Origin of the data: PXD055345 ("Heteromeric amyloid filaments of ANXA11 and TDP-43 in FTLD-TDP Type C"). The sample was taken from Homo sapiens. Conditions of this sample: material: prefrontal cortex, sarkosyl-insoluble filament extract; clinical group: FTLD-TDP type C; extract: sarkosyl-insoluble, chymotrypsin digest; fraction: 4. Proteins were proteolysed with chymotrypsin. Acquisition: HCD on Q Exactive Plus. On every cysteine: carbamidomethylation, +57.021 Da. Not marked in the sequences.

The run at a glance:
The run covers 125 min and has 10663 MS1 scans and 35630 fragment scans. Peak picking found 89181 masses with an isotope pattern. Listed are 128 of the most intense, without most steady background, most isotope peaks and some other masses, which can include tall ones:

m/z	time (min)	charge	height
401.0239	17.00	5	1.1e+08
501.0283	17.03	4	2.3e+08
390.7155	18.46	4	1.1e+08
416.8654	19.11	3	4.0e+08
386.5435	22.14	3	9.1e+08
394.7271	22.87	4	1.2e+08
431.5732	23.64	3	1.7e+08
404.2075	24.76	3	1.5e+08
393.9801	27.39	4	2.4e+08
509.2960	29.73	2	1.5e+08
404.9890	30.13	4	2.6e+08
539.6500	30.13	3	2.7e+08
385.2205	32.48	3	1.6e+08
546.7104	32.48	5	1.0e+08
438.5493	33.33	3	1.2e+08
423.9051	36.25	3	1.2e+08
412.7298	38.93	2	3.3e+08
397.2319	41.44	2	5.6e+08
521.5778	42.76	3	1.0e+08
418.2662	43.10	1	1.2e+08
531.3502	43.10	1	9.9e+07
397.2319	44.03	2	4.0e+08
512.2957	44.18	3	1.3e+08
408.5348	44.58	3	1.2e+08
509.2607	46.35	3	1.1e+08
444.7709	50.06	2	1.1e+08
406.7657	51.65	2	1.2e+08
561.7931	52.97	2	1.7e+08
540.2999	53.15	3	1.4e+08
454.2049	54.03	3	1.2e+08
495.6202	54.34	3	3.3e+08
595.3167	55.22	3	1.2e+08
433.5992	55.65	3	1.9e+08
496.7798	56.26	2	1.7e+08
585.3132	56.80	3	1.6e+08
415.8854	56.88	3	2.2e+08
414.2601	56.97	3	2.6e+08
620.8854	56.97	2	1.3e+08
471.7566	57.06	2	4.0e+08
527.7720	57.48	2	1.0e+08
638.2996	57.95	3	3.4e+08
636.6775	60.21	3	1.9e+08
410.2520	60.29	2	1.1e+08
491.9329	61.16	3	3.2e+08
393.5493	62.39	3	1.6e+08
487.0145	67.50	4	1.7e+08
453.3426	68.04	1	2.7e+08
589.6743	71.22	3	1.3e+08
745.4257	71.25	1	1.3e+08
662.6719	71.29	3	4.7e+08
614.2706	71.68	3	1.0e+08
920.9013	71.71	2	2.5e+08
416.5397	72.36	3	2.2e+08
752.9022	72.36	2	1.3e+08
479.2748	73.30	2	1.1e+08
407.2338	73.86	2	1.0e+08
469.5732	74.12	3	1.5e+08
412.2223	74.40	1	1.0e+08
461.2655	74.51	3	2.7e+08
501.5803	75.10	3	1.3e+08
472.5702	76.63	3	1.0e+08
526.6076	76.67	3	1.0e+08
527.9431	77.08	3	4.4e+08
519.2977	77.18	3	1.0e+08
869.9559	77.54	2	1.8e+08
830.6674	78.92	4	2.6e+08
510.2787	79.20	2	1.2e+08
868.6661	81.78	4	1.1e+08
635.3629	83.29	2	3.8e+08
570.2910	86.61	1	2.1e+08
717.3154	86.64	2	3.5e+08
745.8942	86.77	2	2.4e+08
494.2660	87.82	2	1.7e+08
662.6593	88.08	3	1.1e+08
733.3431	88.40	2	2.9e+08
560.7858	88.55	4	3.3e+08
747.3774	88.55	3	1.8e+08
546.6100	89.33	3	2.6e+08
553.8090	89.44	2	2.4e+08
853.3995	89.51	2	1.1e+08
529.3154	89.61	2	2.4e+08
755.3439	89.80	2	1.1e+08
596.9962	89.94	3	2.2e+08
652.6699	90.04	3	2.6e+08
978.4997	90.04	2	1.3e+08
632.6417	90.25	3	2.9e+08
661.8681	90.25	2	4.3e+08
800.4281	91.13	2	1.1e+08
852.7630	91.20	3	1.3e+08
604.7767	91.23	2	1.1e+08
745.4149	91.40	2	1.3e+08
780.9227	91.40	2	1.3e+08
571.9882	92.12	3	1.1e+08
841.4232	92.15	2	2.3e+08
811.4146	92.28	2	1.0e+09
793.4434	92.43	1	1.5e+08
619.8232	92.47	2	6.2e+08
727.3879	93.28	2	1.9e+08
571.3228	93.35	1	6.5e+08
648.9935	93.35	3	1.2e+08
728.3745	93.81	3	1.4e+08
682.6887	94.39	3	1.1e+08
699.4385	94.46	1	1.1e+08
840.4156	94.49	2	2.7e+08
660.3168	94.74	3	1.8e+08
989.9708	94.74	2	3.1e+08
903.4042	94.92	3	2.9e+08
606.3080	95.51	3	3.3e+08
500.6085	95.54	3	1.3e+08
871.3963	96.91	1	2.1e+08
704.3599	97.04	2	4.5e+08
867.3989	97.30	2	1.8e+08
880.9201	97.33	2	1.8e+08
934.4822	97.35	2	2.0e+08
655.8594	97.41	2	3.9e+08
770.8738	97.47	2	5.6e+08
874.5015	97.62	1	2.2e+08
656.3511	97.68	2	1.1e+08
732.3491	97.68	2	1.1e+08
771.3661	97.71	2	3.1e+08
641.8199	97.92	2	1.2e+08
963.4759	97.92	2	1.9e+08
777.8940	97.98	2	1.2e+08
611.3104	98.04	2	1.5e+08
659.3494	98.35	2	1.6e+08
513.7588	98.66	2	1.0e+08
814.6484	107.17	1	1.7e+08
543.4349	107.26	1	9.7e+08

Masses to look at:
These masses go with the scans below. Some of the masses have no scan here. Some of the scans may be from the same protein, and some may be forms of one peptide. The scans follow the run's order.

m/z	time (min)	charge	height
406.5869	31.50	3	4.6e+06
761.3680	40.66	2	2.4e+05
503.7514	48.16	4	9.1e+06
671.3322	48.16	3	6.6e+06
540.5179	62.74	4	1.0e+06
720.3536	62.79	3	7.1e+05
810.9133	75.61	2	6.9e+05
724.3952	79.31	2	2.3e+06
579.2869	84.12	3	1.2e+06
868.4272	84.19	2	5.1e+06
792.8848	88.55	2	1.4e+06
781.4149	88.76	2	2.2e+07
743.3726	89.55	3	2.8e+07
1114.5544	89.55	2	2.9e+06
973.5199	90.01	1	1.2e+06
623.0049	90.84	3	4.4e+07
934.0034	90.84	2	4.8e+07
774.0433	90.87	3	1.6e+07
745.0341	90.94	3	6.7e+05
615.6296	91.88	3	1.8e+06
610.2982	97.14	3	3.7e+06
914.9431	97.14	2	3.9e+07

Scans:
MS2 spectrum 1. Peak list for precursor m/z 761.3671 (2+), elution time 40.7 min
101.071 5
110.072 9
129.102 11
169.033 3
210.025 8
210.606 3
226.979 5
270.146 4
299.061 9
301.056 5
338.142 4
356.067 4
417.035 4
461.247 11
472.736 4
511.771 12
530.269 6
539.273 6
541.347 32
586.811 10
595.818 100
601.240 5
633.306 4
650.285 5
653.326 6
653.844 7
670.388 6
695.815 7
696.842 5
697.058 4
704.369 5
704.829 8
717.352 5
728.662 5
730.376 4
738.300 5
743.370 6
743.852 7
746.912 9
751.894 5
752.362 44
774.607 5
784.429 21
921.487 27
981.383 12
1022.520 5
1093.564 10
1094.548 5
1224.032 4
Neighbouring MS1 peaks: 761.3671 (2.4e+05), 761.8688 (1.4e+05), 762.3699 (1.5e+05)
Interpretation: ESDPATHNEPGVRL
Posterior probability: 99%
Alternatives: none
Source protein: Septin-11 (SEPTIN11, Q9NVA2)
Peak assignments:
110.072 → immonium H
461.247 → y8++
511.771 → y9++
541.347 → y5+
586.811 → y11-H2O++
595.818 → y11++
601.240 → b6+
650.285 → internal-PATHNE
653.326 → y12++
670.388 → y6+
695.815 → b13++
696.842 → y13++
738.300 → b7+
752.362 → precursor-H2O++
784.429 → y7+
921.487 → y8+
981.383 → b9+
1022.520 → y9+
1093.564 → y10+

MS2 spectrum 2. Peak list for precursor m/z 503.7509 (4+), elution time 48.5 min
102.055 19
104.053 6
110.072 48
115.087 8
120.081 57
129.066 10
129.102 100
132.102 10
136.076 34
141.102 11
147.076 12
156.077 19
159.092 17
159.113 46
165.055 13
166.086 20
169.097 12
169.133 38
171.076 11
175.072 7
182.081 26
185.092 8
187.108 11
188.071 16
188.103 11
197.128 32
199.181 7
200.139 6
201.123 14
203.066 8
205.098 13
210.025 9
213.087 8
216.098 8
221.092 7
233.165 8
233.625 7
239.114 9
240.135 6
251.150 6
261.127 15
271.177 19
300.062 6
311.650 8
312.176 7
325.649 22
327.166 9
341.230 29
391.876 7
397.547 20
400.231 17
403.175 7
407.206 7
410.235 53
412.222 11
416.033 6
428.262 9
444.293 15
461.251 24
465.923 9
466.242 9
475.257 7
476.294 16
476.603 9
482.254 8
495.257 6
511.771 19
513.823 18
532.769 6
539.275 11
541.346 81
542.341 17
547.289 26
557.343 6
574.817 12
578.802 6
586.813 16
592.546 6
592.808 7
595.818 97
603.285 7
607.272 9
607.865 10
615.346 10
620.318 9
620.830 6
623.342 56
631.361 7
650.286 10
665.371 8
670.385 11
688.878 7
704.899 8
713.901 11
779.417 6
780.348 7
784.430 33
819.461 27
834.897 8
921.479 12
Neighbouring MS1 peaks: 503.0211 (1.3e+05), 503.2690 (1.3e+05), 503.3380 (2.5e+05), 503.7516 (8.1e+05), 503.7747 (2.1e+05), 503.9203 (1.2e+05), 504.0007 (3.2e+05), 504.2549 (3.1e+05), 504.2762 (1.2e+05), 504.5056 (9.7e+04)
Relative to scan 1, the neutral mass is about 490.25 Da heavier. The peaks in common include scan 1's y5+, y6+, y7+, y8+, y8++, y9++ and y11++.
Interpretation: NTKFESDPATHNEPGVRL
Posterior probability: 99%
Alternatives: none
Source protein: Septin-11 (SEPTIN11, Q9NVA2)
Peak assignments:
102.055 → immonium E
110.072 → immonium H
120.081 → immonium F
132.102 → y1+
188.103 → a2+
216.098 → b2+
271.177 → y5++
327.166 → b3-NH3+
397.547 → y11+++
403.175 → b7-NH3++
407.206 → internal-PATH
444.293 → y4+
461.251 → y8++
511.771 → y9++
541.346 → y5+
547.289 → y10++
586.813 → y11-H2O++
595.818 → y11++
603.285 → b5-NH3+
650.286 → internal-PATHNE
670.385 → y6+
784.430 → y7+
834.897 → y15++
921.479 → y8+

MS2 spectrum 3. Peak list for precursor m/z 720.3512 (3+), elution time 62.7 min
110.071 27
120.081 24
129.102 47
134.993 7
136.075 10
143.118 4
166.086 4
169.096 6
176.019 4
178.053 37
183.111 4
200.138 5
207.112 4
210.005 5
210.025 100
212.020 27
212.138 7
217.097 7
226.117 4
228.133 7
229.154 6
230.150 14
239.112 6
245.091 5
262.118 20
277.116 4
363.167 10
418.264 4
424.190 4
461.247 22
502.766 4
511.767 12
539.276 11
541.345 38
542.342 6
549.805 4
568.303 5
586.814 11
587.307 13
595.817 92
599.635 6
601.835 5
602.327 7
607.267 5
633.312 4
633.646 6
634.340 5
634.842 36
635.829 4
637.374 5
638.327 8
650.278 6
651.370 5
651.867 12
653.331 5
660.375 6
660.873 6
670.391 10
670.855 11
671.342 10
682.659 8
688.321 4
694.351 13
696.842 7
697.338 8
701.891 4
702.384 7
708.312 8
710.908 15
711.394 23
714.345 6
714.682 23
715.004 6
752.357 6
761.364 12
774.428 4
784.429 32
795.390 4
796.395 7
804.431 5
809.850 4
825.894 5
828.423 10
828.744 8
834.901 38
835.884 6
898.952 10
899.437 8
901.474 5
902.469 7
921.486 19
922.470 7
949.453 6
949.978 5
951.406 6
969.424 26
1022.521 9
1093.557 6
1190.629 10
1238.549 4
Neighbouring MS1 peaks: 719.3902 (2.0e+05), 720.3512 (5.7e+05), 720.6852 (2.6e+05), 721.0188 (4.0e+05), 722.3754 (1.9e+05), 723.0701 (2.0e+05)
Relative to scan 2, the neutral mass is about 147.06 Da heavier. Recurring here: scan 2's y5+, y6+, y7+, y8+, y8++, y9++, y11++ and y15++.
Interpretation: FNTKFESDPATHNEPGVRL
Posterior probability: 99%
Alternatives: none
Source protein: Septin-11 (SEPTIN11, Q9NVA2)
Peak assignments:
110.071 → immonium H
120.081 → immonium F
169.096 → internal-PA
212.138 → internal-TK-H2O
230.150 → internal-TK
239.112 → internal-TH
245.091 → b2-NH3+
262.118 → b2+
277.116 → internal-FE
363.167 → b3+
424.190 → internal-ATHN
461.247 → y8++
502.766 → y9-H2O++
511.767 → y9++
541.345 → y5+
586.814 → y11-H2O++
587.307 → y11-NH3++
595.817 → y11++
599.635 → y16+++
633.312 → y17+++
633.646 → y17+++ 13C
638.327 → b5+
653.331 → y12++
670.391 → y6+
688.321 → b12++
696.842 → y13++
697.338 → y13++ 13C
714.345 → precursor-H2O+++
714.682 → precursor-NH3+++
752.357 → y14-H2O++
761.364 → y14++
784.429 → y7+
809.850 → b14++
825.894 → y15-H2O++
834.901 → y15++
898.952 → y16++
921.486 → y8+
951.406 → b8-H2O+
969.424 → b8+
1022.521 → y9+
1093.557 → y10+
1190.629 → y11+
1238.549 → b11+

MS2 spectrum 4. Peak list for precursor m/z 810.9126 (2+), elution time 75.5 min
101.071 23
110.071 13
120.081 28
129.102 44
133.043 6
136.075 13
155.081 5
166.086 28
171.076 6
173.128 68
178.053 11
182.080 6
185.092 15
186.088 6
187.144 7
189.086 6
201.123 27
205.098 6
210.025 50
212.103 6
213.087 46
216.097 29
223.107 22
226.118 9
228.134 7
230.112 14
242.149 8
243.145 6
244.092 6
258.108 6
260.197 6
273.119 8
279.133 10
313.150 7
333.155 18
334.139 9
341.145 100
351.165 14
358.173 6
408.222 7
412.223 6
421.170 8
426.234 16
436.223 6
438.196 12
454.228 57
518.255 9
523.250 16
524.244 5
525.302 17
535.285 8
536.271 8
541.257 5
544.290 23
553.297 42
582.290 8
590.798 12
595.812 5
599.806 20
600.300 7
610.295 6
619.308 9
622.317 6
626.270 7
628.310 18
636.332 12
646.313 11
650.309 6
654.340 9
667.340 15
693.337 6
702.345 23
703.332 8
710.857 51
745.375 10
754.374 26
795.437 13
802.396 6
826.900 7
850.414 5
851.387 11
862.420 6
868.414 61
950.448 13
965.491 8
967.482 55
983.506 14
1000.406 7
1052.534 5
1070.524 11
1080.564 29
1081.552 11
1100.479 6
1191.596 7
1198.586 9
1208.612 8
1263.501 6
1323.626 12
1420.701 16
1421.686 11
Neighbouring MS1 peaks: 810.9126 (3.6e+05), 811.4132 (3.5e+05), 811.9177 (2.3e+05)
Interpretation: SLPDQLVNKSTSQGF
Posterior probability: 99%
Alternatives: none
Source protein: Septin-11 (SEPTIN11, Q9NVA2)
Peak assignments:
101.071 → immonium Q
120.081 → immonium F
166.086 → y1+
173.128 → a2+
201.123 → b2+
205.098 → y2-H2O+
223.107 → y2+
273.119 → internal-SQG
333.155 → y3-H2O+
334.139 → y3-NH3+
341.145 → internal-PDQ
351.165 → y3+
421.170 → y4-NH3+
438.196 → y4+
454.228 → internal-LPDQ
523.250 → b5-H2O+
541.257 → b5+
553.297 → internal-PDQLV
595.812 → y11-H2O++
626.270 → y6+
636.332 → b6-H2O+
654.340 → b6+
667.340 → internal-PDQLVN
702.345 → y13-NH3++
710.857 → y13++
754.374 → y7+
802.396 → precursor-NH3++
851.387 → y8-NH3+
868.414 → y8+
950.448 → y9-NH3+
967.482 → y9+
1080.564 → y10+
1191.596 → y11-NH3+
1208.612 → y11+
1420.701 → y13+

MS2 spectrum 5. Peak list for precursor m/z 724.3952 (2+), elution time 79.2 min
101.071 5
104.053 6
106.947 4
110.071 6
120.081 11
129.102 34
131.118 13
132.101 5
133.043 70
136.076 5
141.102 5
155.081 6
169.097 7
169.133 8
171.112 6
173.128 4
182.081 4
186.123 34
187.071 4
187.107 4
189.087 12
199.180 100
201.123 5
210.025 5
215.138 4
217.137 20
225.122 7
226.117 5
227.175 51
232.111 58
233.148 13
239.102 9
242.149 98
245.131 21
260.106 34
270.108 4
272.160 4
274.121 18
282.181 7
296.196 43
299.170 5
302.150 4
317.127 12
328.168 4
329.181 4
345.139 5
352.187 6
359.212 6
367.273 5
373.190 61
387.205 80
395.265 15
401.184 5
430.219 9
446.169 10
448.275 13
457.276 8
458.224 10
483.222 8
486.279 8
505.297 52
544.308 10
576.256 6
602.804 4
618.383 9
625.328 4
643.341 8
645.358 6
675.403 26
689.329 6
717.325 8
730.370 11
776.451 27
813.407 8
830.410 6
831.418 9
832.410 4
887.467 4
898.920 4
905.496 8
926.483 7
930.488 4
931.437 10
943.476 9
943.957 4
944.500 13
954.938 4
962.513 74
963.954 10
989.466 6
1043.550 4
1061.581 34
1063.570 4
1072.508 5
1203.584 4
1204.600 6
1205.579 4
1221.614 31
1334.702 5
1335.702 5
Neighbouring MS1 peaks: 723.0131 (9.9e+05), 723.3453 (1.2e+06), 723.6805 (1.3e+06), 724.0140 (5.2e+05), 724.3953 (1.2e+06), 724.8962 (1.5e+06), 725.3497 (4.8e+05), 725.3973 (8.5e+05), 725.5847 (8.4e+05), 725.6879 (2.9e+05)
Interpretation: ILCVGETGLGKSTL
Posterior probability: 50%
Alternatives: ILCVGETGIGKSTL (50%)
Source protein: Septin-11 (SEPTIN11, Q9NVA2) (or a close relative)
Peak assignments, taking the likeliest candidate:
132.101 → y1+
133.043 → immonium C(cam)
199.180 → a2+
215.138 → y2-H2O+
227.175 → b2+
233.148 → y2+
272.160 → internal-TGL
317.127 → internal-CVG
329.181 → internal-TGLG
345.139 → internal-GETG
359.212 → a3+
373.190 → internal-LCV
387.205 → b3+
446.169 → internal-CVGE
448.275 → y4+
486.279 → b4+
505.297 → y5+
618.383 → y6+
675.403 → y7+
776.451 → y8+
830.410 → b8+
905.496 → y9+
944.500 → y10-H2O+
962.513 → y10+
1061.581 → y11+
1221.614 → y12+
1334.702 → y13+
1335.702 → y13+ 13C

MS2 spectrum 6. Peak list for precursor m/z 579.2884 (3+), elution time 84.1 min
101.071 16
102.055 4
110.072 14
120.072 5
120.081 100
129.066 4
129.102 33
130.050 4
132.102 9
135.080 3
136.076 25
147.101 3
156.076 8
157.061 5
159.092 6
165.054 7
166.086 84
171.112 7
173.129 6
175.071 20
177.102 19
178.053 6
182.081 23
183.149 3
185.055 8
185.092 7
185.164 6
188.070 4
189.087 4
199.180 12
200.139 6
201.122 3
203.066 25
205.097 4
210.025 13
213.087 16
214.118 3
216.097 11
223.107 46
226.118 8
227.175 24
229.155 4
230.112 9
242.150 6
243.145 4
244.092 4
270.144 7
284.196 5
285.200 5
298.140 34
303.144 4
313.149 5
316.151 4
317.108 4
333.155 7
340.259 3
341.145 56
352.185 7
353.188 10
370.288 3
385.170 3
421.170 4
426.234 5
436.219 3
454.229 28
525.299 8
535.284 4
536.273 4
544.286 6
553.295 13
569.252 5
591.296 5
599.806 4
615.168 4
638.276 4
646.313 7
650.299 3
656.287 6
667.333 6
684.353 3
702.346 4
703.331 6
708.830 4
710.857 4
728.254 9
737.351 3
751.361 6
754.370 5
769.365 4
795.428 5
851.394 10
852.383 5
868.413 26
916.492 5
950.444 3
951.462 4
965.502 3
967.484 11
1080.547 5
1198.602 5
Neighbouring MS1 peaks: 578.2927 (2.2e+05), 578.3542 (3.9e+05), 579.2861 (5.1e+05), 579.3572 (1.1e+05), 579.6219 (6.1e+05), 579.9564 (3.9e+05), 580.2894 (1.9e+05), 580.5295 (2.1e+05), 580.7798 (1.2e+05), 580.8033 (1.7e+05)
Against scan 4, this peptide measures about 115.03 Da heavier. The peaks in common include that scan's y1+, y2+, y7+, y8+, y9+ and y13++. Moved by the same mass: scan 4's b2+ to 316.151 (b3+ here), b5+ to 656.287 (b6+ here), b6+ to 769.365 (b7+ here).
Interpretation: DSLPDQLVNKSTSQGF
Posterior probability: 99%
Alternatives: none
Source protein: Septin-11 (SEPTIN11, Q9NVA2)
Peak assignments:
101.071 → immonium Q
120.081 → immonium F
166.086 → y1+
175.071 → a2+
185.055 → b2-H2O+
203.066 → b2+
205.097 → y2-H2O+
223.107 → y2+
298.140 → b3-H2O+
316.151 → b3+
333.155 → y3-H2O+
341.145 → internal-PDQ
421.170 → y4-NH3+
454.229 → internal-LPDQ
553.295 → internal-PDQLV
638.276 → b6-H2O+
656.287 → b6+
702.346 → y13-NH3++
710.857 → y13++
737.351 → y7-NH3+
751.361 → b7-H2O+
754.370 → y7+
769.365 → b7+
851.394 → y8-NH3+
868.413 → y8+
967.484 → y9+

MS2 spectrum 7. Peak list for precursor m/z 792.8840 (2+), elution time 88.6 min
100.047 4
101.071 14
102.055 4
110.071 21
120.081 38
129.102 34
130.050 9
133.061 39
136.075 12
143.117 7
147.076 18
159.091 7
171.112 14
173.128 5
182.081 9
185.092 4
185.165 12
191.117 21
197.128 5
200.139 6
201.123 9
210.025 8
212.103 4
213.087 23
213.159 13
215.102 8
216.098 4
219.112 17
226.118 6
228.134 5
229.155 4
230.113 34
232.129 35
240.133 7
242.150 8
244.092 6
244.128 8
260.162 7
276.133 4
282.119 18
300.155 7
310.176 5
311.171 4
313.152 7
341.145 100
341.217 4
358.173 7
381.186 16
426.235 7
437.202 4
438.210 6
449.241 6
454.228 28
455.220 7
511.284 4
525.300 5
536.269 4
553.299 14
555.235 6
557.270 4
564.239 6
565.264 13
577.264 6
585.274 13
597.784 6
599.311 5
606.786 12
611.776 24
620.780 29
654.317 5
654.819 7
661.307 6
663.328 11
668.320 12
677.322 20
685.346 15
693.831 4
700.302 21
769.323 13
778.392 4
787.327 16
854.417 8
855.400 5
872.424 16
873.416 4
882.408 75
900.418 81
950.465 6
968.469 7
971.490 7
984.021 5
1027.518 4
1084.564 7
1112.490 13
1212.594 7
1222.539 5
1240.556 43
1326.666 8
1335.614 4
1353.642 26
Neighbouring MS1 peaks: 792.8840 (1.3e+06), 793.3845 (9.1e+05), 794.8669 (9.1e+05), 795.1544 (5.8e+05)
Interpretation: SGHVGFDSLPDQLVN
Posterior probability: 99%
Alternatives: none
Source protein: Septin-11 (SEPTIN11, Q9NVA2)
Peak assignments:
101.071 → immonium Q
110.071 → immonium H
120.081 → immonium F
133.061 → y1+
173.128 → internal-SL-CO
185.092 → internal-PD-CO
185.165 → internal-LV-CO
201.123 → internal-SL
213.087 → internal-PD
213.159 → internal-LV
215.102 → y2-NH3+
216.098 → internal-DQ-CO
232.129 → y2+
242.150 → internal-QL
244.092 → internal-DQ
282.119 → b3+
341.145 → internal-PDQ
341.217 → internal-QLV
381.186 → b4+
438.210 → b5+
454.228 → internal-LPDQ
553.299 → internal-PDQLV
585.274 → b6+
611.776 → b12-H2O++
620.780 → b12++
668.320 → y6-NH3+
677.322 → b13++
685.346 → y6+
700.302 → b7+
769.323 → b8-H2O+
787.327 → b8+
872.424 → a9+
882.408 → b9-H2O+
900.418 → b9+
1112.490 → b11+
1222.539 → b12-H2O+
1240.556 → b12+
1335.614 → b13-H2O+
1353.642 → b13+

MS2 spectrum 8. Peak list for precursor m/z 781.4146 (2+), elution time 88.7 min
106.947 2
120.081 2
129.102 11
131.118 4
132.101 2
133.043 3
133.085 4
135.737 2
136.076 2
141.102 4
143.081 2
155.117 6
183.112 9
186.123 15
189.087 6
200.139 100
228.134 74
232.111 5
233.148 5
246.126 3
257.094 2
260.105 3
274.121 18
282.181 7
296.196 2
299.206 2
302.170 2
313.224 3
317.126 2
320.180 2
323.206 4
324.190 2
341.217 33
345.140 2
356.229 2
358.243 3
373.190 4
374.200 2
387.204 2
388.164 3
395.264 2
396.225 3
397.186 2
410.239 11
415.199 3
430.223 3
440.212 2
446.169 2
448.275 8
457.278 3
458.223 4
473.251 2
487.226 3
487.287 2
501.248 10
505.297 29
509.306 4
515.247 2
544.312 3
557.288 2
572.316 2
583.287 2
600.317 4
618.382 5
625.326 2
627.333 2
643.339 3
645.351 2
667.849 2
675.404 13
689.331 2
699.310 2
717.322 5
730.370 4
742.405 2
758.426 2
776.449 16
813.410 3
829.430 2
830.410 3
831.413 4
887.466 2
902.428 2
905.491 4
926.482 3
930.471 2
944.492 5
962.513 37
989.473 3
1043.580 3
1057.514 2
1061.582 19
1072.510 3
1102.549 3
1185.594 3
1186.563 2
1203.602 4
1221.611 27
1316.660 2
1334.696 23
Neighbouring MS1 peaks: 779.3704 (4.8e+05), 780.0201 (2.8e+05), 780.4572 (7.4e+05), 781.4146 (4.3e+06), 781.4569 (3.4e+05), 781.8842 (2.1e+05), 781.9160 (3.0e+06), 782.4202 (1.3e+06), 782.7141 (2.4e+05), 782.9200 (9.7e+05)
Interpretation: NILCVGETGLGKSTL
Posterior probability: 50%
Alternatives: NILCVGETGIGKSTL (50%)
Source protein: Septin-11 (SEPTIN11, Q9NVA2) (or a close relative)
Peak assignments, taking the likeliest candidate:
132.101 → y1+
133.043 → immonium C(cam)
186.123 → internal-GK
189.087 → internal-ST
200.139 → a2+
228.134 → b2+
232.111 → internal-CV-CO
233.148 → y2+
246.126 → internal-LC-CO
260.105 → internal-CV
274.121 → internal-LC
299.206 → internal-LGK
302.170 → y3-H2O+
313.224 → a3+
317.126 → internal-CVG
320.180 → y3+
323.206 → b3-H2O+
324.190 → b3-NH3+
341.217 → b3+
345.140 → internal-GETG
356.229 → internal-GLGK
373.190 → internal-LCV
374.200 → internal-GKST
387.204 → internal-ILC
446.169 → internal-CVGE
448.275 → y4+
473.251 → y10-NH3++
487.287 → y5-H2O+
501.248 → b4+
505.297 → y5+
583.287 → b5-NH3+
600.317 → b5+
618.382 → y6+
667.849 → y13++
675.404 → y7+
776.449 → y8+
905.491 → y9+
962.513 → y10+
1043.580 → y11-H2O+
1061.582 → y11+
1203.602 → y12-H2O+
1221.611 → y12+
1334.696 → y13+

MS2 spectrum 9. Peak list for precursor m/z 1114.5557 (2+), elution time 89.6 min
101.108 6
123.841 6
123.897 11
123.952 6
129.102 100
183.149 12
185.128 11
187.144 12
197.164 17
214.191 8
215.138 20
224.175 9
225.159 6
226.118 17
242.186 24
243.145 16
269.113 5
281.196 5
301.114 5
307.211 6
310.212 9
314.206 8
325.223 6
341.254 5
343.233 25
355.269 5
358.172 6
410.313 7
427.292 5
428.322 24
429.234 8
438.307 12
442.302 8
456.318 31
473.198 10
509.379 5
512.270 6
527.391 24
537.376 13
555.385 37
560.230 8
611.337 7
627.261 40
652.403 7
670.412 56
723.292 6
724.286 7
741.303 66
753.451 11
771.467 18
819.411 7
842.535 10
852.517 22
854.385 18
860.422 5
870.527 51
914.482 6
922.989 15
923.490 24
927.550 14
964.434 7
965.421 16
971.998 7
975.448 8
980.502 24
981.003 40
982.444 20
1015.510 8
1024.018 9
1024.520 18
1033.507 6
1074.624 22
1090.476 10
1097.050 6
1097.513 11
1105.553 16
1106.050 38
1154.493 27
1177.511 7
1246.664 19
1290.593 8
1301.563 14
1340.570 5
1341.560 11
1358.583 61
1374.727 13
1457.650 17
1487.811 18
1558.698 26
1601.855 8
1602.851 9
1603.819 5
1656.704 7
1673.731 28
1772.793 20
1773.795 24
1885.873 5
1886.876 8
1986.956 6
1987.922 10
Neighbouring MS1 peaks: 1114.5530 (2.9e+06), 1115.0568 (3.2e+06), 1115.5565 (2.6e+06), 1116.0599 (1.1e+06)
Interpretation: KLTIVDTVGFGDQINKDDSY
Posterior probability: 99%
Alternatives: none
Source protein: Septin-11 (SEPTIN11, Q9NVA2)
Peak assignments:
101.108 → a1+
187.144 → internal-LT-CO
214.191 → a2+
215.138 → internal-LT
224.175 → b2-H2O+
225.159 → b2-NH3+
242.186 → b2+
243.145 → internal-NK
269.113 → y2+
301.114 → internal-GDQ
314.206 → internal-TIV
325.223 → b3-H2O+
343.233 → b3+
358.172 → internal-NKD
427.292 → internal-LTIV
428.322 → a4+
429.234 → internal-TIVD
438.307 → b4-H2O+
456.318 → b4+
473.198 → internal-NKDD
527.391 → a5+
537.376 → b5-H2O+
555.385 → b5+
627.261 → y5+
652.403 → b6-H2O+
670.412 → b6+
723.292 → y6-H2O+
741.303 → y6+
753.451 → b7-H2O+
842.535 → a8+
852.517 → b8-H2O+
854.385 → y7+
870.527 → b8+
914.482 → b17-NH3++
922.989 → b17++
923.490 → b17++ 13C
927.550 → b9+
964.434 → y8-H2O+
965.421 → y8-NH3+
971.998 → b18-NH3++
980.502 → b18++
981.003 → b18++ 13C
982.444 → y8+
1015.510 → b19-NH3++
1024.018 → b19++
1024.520 → b19++ 13C
1074.624 → b10+
1105.553 → precursor-H2O++
1106.050 → precursor-NH3++
1154.493 → y10+
1246.664 → b12+
1301.563 → y11+
1340.570 → y12-H2O+
1341.560 → y12-NH3+
1358.583 → y12+
1374.727 → b13+
1457.650 → y13+
1487.811 → b14+
1558.698 → y14+
1601.855 → b15+
1602.851 → b15+ 13C
1656.704 → y15-NH3+
1673.731 → y15+
1772.793 → y16+
1773.795 → y16+ 13C
1885.873 → y17+
1886.876 → y17+ 13C

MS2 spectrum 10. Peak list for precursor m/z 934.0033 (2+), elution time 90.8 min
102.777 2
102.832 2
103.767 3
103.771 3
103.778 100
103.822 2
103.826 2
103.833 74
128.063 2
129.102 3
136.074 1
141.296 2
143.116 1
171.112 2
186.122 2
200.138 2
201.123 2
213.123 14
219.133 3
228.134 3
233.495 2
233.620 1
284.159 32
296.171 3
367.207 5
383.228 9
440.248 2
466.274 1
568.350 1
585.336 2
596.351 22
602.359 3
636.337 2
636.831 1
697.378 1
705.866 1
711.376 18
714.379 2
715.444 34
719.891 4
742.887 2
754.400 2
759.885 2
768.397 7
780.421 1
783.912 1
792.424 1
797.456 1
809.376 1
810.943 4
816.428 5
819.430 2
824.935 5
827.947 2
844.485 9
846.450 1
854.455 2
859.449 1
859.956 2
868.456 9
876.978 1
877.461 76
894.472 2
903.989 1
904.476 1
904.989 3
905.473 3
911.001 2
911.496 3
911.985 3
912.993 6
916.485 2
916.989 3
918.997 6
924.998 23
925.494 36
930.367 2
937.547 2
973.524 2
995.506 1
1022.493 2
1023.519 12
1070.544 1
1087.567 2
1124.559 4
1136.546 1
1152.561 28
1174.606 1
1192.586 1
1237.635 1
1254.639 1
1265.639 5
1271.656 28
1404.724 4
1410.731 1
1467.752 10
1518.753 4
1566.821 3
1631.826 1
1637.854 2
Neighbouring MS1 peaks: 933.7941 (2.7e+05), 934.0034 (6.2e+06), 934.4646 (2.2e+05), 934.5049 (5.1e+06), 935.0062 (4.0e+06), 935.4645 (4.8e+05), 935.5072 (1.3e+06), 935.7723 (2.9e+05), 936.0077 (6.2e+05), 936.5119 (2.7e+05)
Interpretation: (+42.01)-AVAVGRPSNEELRNLSL
Posterior probability: 99%
Alternatives: none
Source protein: Septin-11 (SEPTIN11, Q9NVA2)
Peak assignments:
143.116 → internal-VA-CO
171.112 → internal-VA
200.138 → internal-NL-CO
201.123 → y2-H2O+
213.123 → b2+
219.133 → y2+
228.134 → internal-NL
284.159 → b3+
383.228 → b4+
440.248 → b5+
585.336 → y5-NH3+
596.351 → b6+
602.359 → y5+
636.337 → y11++
705.866 → y12-NH3++
711.376 → b13++
714.379 → y12++
715.444 → y6+
742.887 → y13++
759.885 → b14-NH3++
768.397 → b14++
783.912 → y14-NH3++
792.424 → y14++
816.428 → b15-NH3++
819.430 → y15-NH3++
824.935 → b15++
827.947 → y15++
844.485 → y7+
859.449 → b16-H2O++
859.956 → b16-H2O++ 13C
868.456 → b16++
894.472 → b9+
924.998 → precursor-H2O++
925.494 → precursor-NH3++
973.524 → y8+
1023.519 → b10+
1070.544 → y9-NH3+
1087.567 → y9+
1124.559 → a11+
1152.561 → b11+
1174.606 → y10+
1254.639 → y11-NH3+
1265.639 → b12+
1271.656 → y11+
1404.724 → b13-NH3+
1410.731 → y12-NH3+
1467.752 → y13-NH3+
1518.753 → b14-NH3+
1566.821 → y14-NH3+
1637.854 → y15-NH3+

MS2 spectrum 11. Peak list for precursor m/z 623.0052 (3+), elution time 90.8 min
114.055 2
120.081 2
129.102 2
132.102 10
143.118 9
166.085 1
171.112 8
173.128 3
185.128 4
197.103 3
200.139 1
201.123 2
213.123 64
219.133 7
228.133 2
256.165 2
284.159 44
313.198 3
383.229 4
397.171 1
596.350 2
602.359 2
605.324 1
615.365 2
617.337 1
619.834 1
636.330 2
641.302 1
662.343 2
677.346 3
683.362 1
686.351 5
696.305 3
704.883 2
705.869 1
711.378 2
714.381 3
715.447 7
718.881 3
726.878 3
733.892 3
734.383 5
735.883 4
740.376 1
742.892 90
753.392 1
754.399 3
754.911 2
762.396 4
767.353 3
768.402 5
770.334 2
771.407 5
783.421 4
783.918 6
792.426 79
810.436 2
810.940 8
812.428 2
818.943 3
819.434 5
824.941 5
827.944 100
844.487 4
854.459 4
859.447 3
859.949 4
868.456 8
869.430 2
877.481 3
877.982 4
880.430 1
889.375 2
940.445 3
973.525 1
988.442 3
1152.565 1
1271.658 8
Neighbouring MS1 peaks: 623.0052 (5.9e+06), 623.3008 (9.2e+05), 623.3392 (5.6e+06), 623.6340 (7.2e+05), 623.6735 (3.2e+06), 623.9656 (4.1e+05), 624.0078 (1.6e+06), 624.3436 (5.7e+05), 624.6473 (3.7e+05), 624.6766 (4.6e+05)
The same neutral mass as scan 10, in a different charge state and at about the same time. The peaks in common include scan 10's y7+, y8+, y11+, y11++, y12++, y13++, y14++ and y15++.
Interpretation: (+42.01)-AVAVGRPSNEELRNLSL
Posterior probability: 99%
Alternatives: none
Source protein: Septin-11 (SEPTIN11, Q9NVA2)
Peak assignments:
114.055 → b1+
132.102 → y1+
143.118 → internal-VA-CO
171.112 → internal-VA
185.128 → a2+
200.139 → internal-NL-CO
201.123 → y2-H2O+
213.123 → b2+
219.133 → y2+
228.133 → internal-NL
256.165 → a3+
284.159 → b3+
313.198 → internal-VGR
383.229 → b4+
596.350 → b6+
602.359 → y5+
636.330 → y11++
705.869 → y12-NH3++
711.378 → b13++
714.381 → y12++
715.447 → y6+
733.892 → y13-H2O++
734.383 → y13-NH3++
742.892 → y13++
768.402 → b14++
783.421 → y14-H2O++
783.918 → y14-NH3++
792.426 → y14++
818.943 → y15-H2O++
819.434 → y15-NH3++
824.941 → b15++
827.944 → y15++
844.487 → y7+
859.447 → b16-H2O++
859.949 → b16-NH3++
868.456 → b16++
877.481 → y16++
877.982 → y16++ 13C
973.525 → y8+
1152.565 → b11+
1271.658 → y11+

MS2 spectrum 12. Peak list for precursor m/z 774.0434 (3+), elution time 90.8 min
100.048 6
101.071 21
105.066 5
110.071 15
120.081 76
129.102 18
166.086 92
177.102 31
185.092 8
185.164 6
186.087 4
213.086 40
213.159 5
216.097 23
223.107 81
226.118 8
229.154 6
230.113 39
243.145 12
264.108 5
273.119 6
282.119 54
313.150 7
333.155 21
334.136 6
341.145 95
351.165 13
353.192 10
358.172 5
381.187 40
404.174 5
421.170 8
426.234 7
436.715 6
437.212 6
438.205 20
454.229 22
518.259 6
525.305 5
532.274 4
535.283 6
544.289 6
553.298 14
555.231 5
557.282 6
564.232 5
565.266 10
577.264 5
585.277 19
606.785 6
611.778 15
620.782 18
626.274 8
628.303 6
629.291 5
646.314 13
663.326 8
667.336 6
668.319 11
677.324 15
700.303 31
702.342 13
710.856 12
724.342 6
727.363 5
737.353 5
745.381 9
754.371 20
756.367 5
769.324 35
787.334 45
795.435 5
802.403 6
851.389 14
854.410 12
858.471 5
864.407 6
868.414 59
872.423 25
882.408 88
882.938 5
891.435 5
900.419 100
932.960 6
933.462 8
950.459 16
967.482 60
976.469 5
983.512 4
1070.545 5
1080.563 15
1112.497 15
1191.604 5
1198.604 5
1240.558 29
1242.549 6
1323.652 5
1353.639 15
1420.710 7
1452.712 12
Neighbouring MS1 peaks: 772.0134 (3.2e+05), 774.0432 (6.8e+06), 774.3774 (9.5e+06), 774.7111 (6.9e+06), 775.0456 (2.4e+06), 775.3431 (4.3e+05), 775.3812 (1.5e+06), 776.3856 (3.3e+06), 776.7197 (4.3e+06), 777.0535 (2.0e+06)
Relative to scan 6, this peptide measures about 584.26 Da heavier. The peaks in common include that scan's y1+, y2+, y7+, y8+, y9+ and y13++. Shifted by that mass: that scan's b2+ to 787.334 (b8+ here), b3+ to 900.419 (b9+ here), b6+ to 1240.558 (b12+ here), b7+ to 1353.639 (b13+ here).
Interpretation: SGHVGFDSLPDQLVNKSTSQGF
Posterior probability: 99%
Alternatives: none
Source protein: Septin-11 (SEPTIN11, Q9NVA2)
Peak assignments:
101.071 → immonium Q
110.071 → immonium H
120.081 → immonium F
166.086 → y1+
185.092 → internal-PD-CO
185.164 → internal-LV-CO
186.087 → internal-QG
213.086 → internal-PD
213.159 → internal-LV
216.097 → internal-SQ
223.107 → y2+
243.145 → internal-NK
264.108 → b3-H2O+
273.119 → internal-SQG
282.119 → b3+
333.155 → y3-H2O+
334.136 → y3-NH3+
341.145 → internal-PDQ
351.165 → y3+
353.192 → a4+
381.187 → b4+
404.174 → internal-STSQ
421.170 → y4-NH3+
438.205 → b5+
454.229 → internal-LPDQ
532.274 → y10-NH3++
553.298 → internal-PDQLV
557.282 → a6+
585.277 → b6+
611.778 → b12-H2O++
620.782 → b12++
626.274 → y6+
667.336 → internal-PDQLVN
668.319 → b13-H2O++
677.324 → b13++
700.303 → b7+
702.342 → y13-NH3++
710.856 → y13++
754.371 → y7+
769.324 → b8-H2O+
787.334 → b8+
802.403 → y15-NH3++
851.389 → y8-NH3+
868.414 → y8+
872.423 → a9+
882.408 → b9-H2O+
891.435 → b17++
900.419 → b9+
932.960 → b18-H2O++
933.462 → b18-H2O++ 13C
950.459 → y9-NH3+
967.482 → y9+
976.469 → b19-H2O++
1080.563 → y10+
1112.497 → b11+
1191.604 → y11-NH3+
1240.558 → b12+
1323.652 → y12+
1353.639 → b13+
1420.710 → y13+
1452.712 → b14+

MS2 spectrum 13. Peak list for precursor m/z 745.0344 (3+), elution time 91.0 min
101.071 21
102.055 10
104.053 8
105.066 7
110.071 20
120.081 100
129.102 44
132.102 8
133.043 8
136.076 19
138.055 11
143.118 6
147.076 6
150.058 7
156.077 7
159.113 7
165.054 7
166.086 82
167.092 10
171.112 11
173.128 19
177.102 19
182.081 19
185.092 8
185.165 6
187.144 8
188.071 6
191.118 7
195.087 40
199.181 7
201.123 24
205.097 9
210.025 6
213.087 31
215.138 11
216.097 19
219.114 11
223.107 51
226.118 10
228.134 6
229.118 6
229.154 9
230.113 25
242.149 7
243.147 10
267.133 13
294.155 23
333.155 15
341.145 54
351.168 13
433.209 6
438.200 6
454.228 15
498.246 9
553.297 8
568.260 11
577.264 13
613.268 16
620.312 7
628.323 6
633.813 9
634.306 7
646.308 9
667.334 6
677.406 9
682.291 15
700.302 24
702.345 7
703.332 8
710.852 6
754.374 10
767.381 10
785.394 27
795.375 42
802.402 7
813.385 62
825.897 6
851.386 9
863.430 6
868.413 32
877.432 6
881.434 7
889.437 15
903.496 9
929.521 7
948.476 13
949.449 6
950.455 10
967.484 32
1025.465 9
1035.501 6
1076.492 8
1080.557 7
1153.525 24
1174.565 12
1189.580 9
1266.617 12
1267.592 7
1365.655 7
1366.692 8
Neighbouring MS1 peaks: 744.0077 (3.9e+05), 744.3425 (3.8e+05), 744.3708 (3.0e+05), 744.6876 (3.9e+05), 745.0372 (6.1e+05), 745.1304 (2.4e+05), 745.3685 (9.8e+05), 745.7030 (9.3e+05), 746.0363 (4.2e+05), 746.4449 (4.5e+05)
Compared with scan 12, this peptide measures about 87.03 Da lighter. Shared peaks include that scan's y1+, y2+, y3+, y7+, y8+, y9+, y10+ and y13++. Moved by the same mass: that scan's b3+ to 195.087 (b2+ here), b4+ to 294.155 (b3+ here), b6+ to 498.246 (b5+ here), b7+ to 613.268 (b6+ here), b8+ to 700.302 (b7+ here).
Interpretation: GHVGFDSLPDQLVNKSTSQGF
Posterior probability: 99%
Alternatives: none
Source protein: Septin-11 (SEPTIN11, Q9NVA2)
Peak assignments:
101.071 → immonium Q
110.071 → immonium H
120.081 → immonium F
166.086 → y1+
167.092 → a2+
173.128 → internal-SL-CO
185.092 → internal-PD-CO
195.087 → b2+
201.123 → internal-SL
205.097 → y2-H2O+
213.087 → internal-PD
216.097 → internal-SQ
223.107 → y2+
242.149 → internal-QL
243.147 → internal-NK
294.155 → b3+
333.155 → y3-H2O+
341.145 → internal-PDQ
351.168 → y3+
438.200 → y4+
454.228 → internal-LPDQ
498.246 → b5+
553.297 → internal-PDQLV
568.260 → b11-H2O++
577.264 → b11++
613.268 → b6+
633.813 → b12++
682.291 → b7-H2O+
700.302 → b7+
702.345 → y13-NH3++
710.852 → y13++
754.374 → y7+
785.394 → a8+
795.375 → b8-H2O+
802.402 → y15-NH3++
813.385 → b8+
851.386 → y8-NH3+
868.413 → y8+
889.437 → b17-H2O++
950.455 → y9-NH3+
967.484 → y9+
1025.465 → b10+
1080.557 → y10+
1153.525 → b11+
1266.617 → b12+
1365.655 → b13+

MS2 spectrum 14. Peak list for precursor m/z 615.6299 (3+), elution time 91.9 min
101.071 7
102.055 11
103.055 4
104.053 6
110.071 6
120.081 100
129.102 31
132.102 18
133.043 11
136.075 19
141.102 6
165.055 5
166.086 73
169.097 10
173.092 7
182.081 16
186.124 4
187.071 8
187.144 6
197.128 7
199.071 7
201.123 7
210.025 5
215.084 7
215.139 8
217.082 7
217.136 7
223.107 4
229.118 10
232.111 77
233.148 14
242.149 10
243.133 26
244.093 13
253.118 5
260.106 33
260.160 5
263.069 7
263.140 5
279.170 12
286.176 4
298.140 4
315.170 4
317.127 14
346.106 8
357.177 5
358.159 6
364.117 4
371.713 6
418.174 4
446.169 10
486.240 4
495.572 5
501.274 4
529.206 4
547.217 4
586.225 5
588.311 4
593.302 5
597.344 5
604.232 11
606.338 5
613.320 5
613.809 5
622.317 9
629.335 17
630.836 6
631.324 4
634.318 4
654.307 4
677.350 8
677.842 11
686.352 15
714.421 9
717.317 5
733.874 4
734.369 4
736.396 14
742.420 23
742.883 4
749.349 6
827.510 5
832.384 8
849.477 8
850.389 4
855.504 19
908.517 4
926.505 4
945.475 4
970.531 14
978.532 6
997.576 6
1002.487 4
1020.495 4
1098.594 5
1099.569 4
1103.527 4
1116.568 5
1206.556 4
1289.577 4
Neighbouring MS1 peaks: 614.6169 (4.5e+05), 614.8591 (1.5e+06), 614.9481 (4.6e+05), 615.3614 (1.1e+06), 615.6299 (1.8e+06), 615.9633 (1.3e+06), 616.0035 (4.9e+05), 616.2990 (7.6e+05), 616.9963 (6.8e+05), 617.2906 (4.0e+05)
Interpretation: CVGETGLGKSTLM(+15.99)DTLF
Posterior probability: 50%
Alternatives: CVGETGIGKSTLM(+15.99)DTLF (50%)
Source protein: Septin-11 (SEPTIN11, Q9NVA2) (or a close relative)
Peak assignments, taking the likeliest candidate:
102.055 → immonium E
104.053 → immonium M
120.081 → immonium F
133.043 → a1+
166.086 → y1+
232.111 → a2+
260.106 → b2+
279.170 → y2+
317.127 → b3+
346.106 → internal-M(+15.99)DT-H2O
364.117 → internal-M(+15.99)DT
418.174 → a4+
446.169 → b4+
529.206 → b5-H2O+
547.217 → b5+
586.225 → b6-H2O+
593.302 → b12-H2O++
604.232 → b6+
717.317 → b7+

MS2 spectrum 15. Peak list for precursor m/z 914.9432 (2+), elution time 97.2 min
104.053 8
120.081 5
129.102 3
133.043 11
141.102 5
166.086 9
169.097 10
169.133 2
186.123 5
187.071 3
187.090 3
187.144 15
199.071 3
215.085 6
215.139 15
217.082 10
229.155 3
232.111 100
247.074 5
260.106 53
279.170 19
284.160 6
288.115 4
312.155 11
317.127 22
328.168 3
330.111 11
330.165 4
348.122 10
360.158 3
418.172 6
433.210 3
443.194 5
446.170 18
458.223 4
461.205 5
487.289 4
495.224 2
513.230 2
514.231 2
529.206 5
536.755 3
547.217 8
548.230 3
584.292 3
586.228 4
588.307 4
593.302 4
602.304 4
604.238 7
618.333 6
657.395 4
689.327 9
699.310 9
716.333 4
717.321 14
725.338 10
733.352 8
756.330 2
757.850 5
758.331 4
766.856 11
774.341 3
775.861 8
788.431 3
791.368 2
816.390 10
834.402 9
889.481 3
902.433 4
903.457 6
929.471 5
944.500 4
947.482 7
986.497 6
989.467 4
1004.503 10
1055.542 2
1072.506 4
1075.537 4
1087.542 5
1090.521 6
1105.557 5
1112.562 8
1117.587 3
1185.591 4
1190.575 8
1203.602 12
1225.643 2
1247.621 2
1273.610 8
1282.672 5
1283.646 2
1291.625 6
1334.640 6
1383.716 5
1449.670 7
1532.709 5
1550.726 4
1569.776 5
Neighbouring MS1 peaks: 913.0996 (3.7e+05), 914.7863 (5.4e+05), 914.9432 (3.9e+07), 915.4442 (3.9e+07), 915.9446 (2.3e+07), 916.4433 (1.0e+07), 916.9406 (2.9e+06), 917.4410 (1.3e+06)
Interpretation: CVGETGLGKSTLMDTLF
Posterior probability: 50%
Alternatives: CVGETGIGKSTLMDTLF (50%)
Source protein: Septin-11 (SEPTIN11, Q9NVA2) (or a close relative)
Peak assignments, taking the likeliest candidate:
104.053 → immonium M
120.081 → immonium F
133.043 → a1+
166.086 → y1+
186.123 → internal-GK
187.071 → internal-GE
187.144 → internal-TL-CO
199.071 → internal-DT-H2O
215.139 → internal-TL
217.082 → internal-DT
232.111 → a2+
247.074 → internal-MD
260.106 → b2+
279.170 → y2+
312.155 → internal-DTL-H2O
317.127 → b3+
330.111 → internal-MDT-H2O
330.165 → internal-DTL
348.122 → internal-MDT
360.158 → internal-LMD
418.172 → a4+
433.210 → internal-STLM
446.170 → b4+
461.205 → internal-TLMD
529.206 → b5-H2O+
536.755 → b11-H2O++
547.217 → b5+
586.228 → b6-H2O+
593.302 → b12-H2O++
602.304 → b12++
604.238 → b6+
689.327 → a7+
699.310 → b7-H2O+
716.333 → b14-H2O++
717.321 → b7+
725.338 → b14++
756.330 → b8-H2O+
766.856 → b15-H2O++
774.341 → b8+
775.861 → b15++
902.433 → b9+
989.467 → b10+
1055.542 → y9+
1072.506 → b11-H2O+
1090.521 → b11+
1112.562 → y10+
1185.591 → b12-H2O+
1203.602 → b12+
1225.643 → y11+
1282.672 → y12+
1334.640 → b13+
1383.716 → y13+
1449.670 → b14+
1532.709 → b15-H2O+
1550.726 → b15+
1569.776 → y15+

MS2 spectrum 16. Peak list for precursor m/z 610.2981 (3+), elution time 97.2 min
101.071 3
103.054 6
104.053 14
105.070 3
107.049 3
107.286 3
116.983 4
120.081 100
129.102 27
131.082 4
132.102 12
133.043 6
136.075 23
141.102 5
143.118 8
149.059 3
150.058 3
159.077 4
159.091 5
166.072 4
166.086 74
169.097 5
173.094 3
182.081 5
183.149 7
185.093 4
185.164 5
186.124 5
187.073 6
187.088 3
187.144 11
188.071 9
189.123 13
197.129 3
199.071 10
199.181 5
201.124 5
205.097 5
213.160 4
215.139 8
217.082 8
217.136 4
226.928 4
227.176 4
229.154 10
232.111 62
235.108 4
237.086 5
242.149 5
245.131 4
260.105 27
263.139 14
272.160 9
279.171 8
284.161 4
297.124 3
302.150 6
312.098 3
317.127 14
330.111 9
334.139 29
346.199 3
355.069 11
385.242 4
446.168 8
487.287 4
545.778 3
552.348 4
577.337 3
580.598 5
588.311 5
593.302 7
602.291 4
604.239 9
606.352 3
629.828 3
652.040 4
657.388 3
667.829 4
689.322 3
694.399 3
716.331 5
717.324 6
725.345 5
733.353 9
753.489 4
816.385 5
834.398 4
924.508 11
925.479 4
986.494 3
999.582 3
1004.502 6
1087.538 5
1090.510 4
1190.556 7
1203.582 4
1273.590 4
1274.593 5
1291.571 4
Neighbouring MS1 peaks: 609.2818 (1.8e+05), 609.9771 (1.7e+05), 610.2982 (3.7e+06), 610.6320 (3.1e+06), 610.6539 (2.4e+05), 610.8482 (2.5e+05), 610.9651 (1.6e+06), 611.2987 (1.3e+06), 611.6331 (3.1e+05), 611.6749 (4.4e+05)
Interpretation: CVGETGLGKSTLMDTLF
Posterior probability: 50%
Alternatives: CVGETGIGKSTLMDTLF (50%)
Source protein: Septin-11 (SEPTIN11, Q9NVA2) (or a close relative)
Peak assignments, taking the likeliest candidate:
104.053 → immonium M
120.081 → immonium F
131.082 → internal-TG-CO
133.043 → a1+
159.077 → internal-TG
166.086 → y1+
186.124 → internal-GK
187.073 → internal-GE
187.144 → internal-TL-CO
197.129 → internal-TL-H2O
199.071 → internal-DT-H2O
215.139 → internal-TL
217.082 → internal-DT
217.136 → internal-LM-CO
232.111 → a2+
245.131 → internal-LM
260.105 → b2+
272.160 → internal-TGL
279.171 → y2+
317.127 → b3+
446.168 → b4+
593.302 → b12-H2O++
604.239 → b6+
667.829 → b13++
716.331 → b14-H2O++
717.324 → b7+
725.345 → b14++
1090.510 → b11+
1203.582 → b12+

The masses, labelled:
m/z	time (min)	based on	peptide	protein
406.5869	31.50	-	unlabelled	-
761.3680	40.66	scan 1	ESDPATHNEPGVRL	SEPTIN11
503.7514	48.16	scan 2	NTKFESDPATHNEPGVRL	SEPTIN11
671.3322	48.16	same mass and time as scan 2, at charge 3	NTKFESDPATHNEPGVRL	SEPTIN11
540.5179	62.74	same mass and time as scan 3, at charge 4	FNTKFESDPATHNEPGVRL	SEPTIN11
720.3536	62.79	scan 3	FNTKFESDPATHNEPGVRL	SEPTIN11
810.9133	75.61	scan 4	SLPDQLVNKSTSQGF	SEPTIN11
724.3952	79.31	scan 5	ILCVGETGLGKSTL (I or L uncertain)	SEPTIN11 (or a close relative)
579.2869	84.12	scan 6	DSLPDQLVNKSTSQGF	SEPTIN11
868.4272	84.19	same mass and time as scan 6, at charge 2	DSLPDQLVNKSTSQGF	SEPTIN11
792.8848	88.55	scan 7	SGHVGFDSLPDQLVN	SEPTIN11
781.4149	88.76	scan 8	NILCVGETGLGKSTL (I or L uncertain)	SEPTIN11 (or a close relative)
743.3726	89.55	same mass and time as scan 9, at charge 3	KLTIVDTVGFGDQINKDDSY	SEPTIN11
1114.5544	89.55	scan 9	KLTIVDTVGFGDQINKDDSY	SEPTIN11
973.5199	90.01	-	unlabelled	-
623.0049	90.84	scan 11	(+42.01)-AVAVGRPSNEELRNLSL	SEPTIN11
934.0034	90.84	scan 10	(+42.01)-AVAVGRPSNEELRNLSL	SEPTIN11
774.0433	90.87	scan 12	SGHVGFDSLPDQLVNKSTSQGF	SEPTIN11
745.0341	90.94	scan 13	GHVGFDSLPDQLVNKSTSQGF	SEPTIN11
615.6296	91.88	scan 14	CVGETGLGKSTLM(+15.99)DTLF (I or L uncertain)	SEPTIN11 (or a close relative)
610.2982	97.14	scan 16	CVGETGLGKSTLMDTLF (I or L uncertain)	SEPTIN11 (or a close relative)
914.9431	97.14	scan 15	CVGETGLGKSTLMDTLF (I or L uncertain)	SEPTIN11 (or a close relative)

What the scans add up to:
- Scans 1, 2, 3, 4, 5, 6, 7, 8, 9, 10, 11, 12, 13, 14, 15 and 16: 13 peptides of Septin-11 (SEPTIN11, Q9NVA2). These scans cover residues 2-40, 43-80 and 95-114 of its 429 residues. 3 of the peptides could also come from a close relative.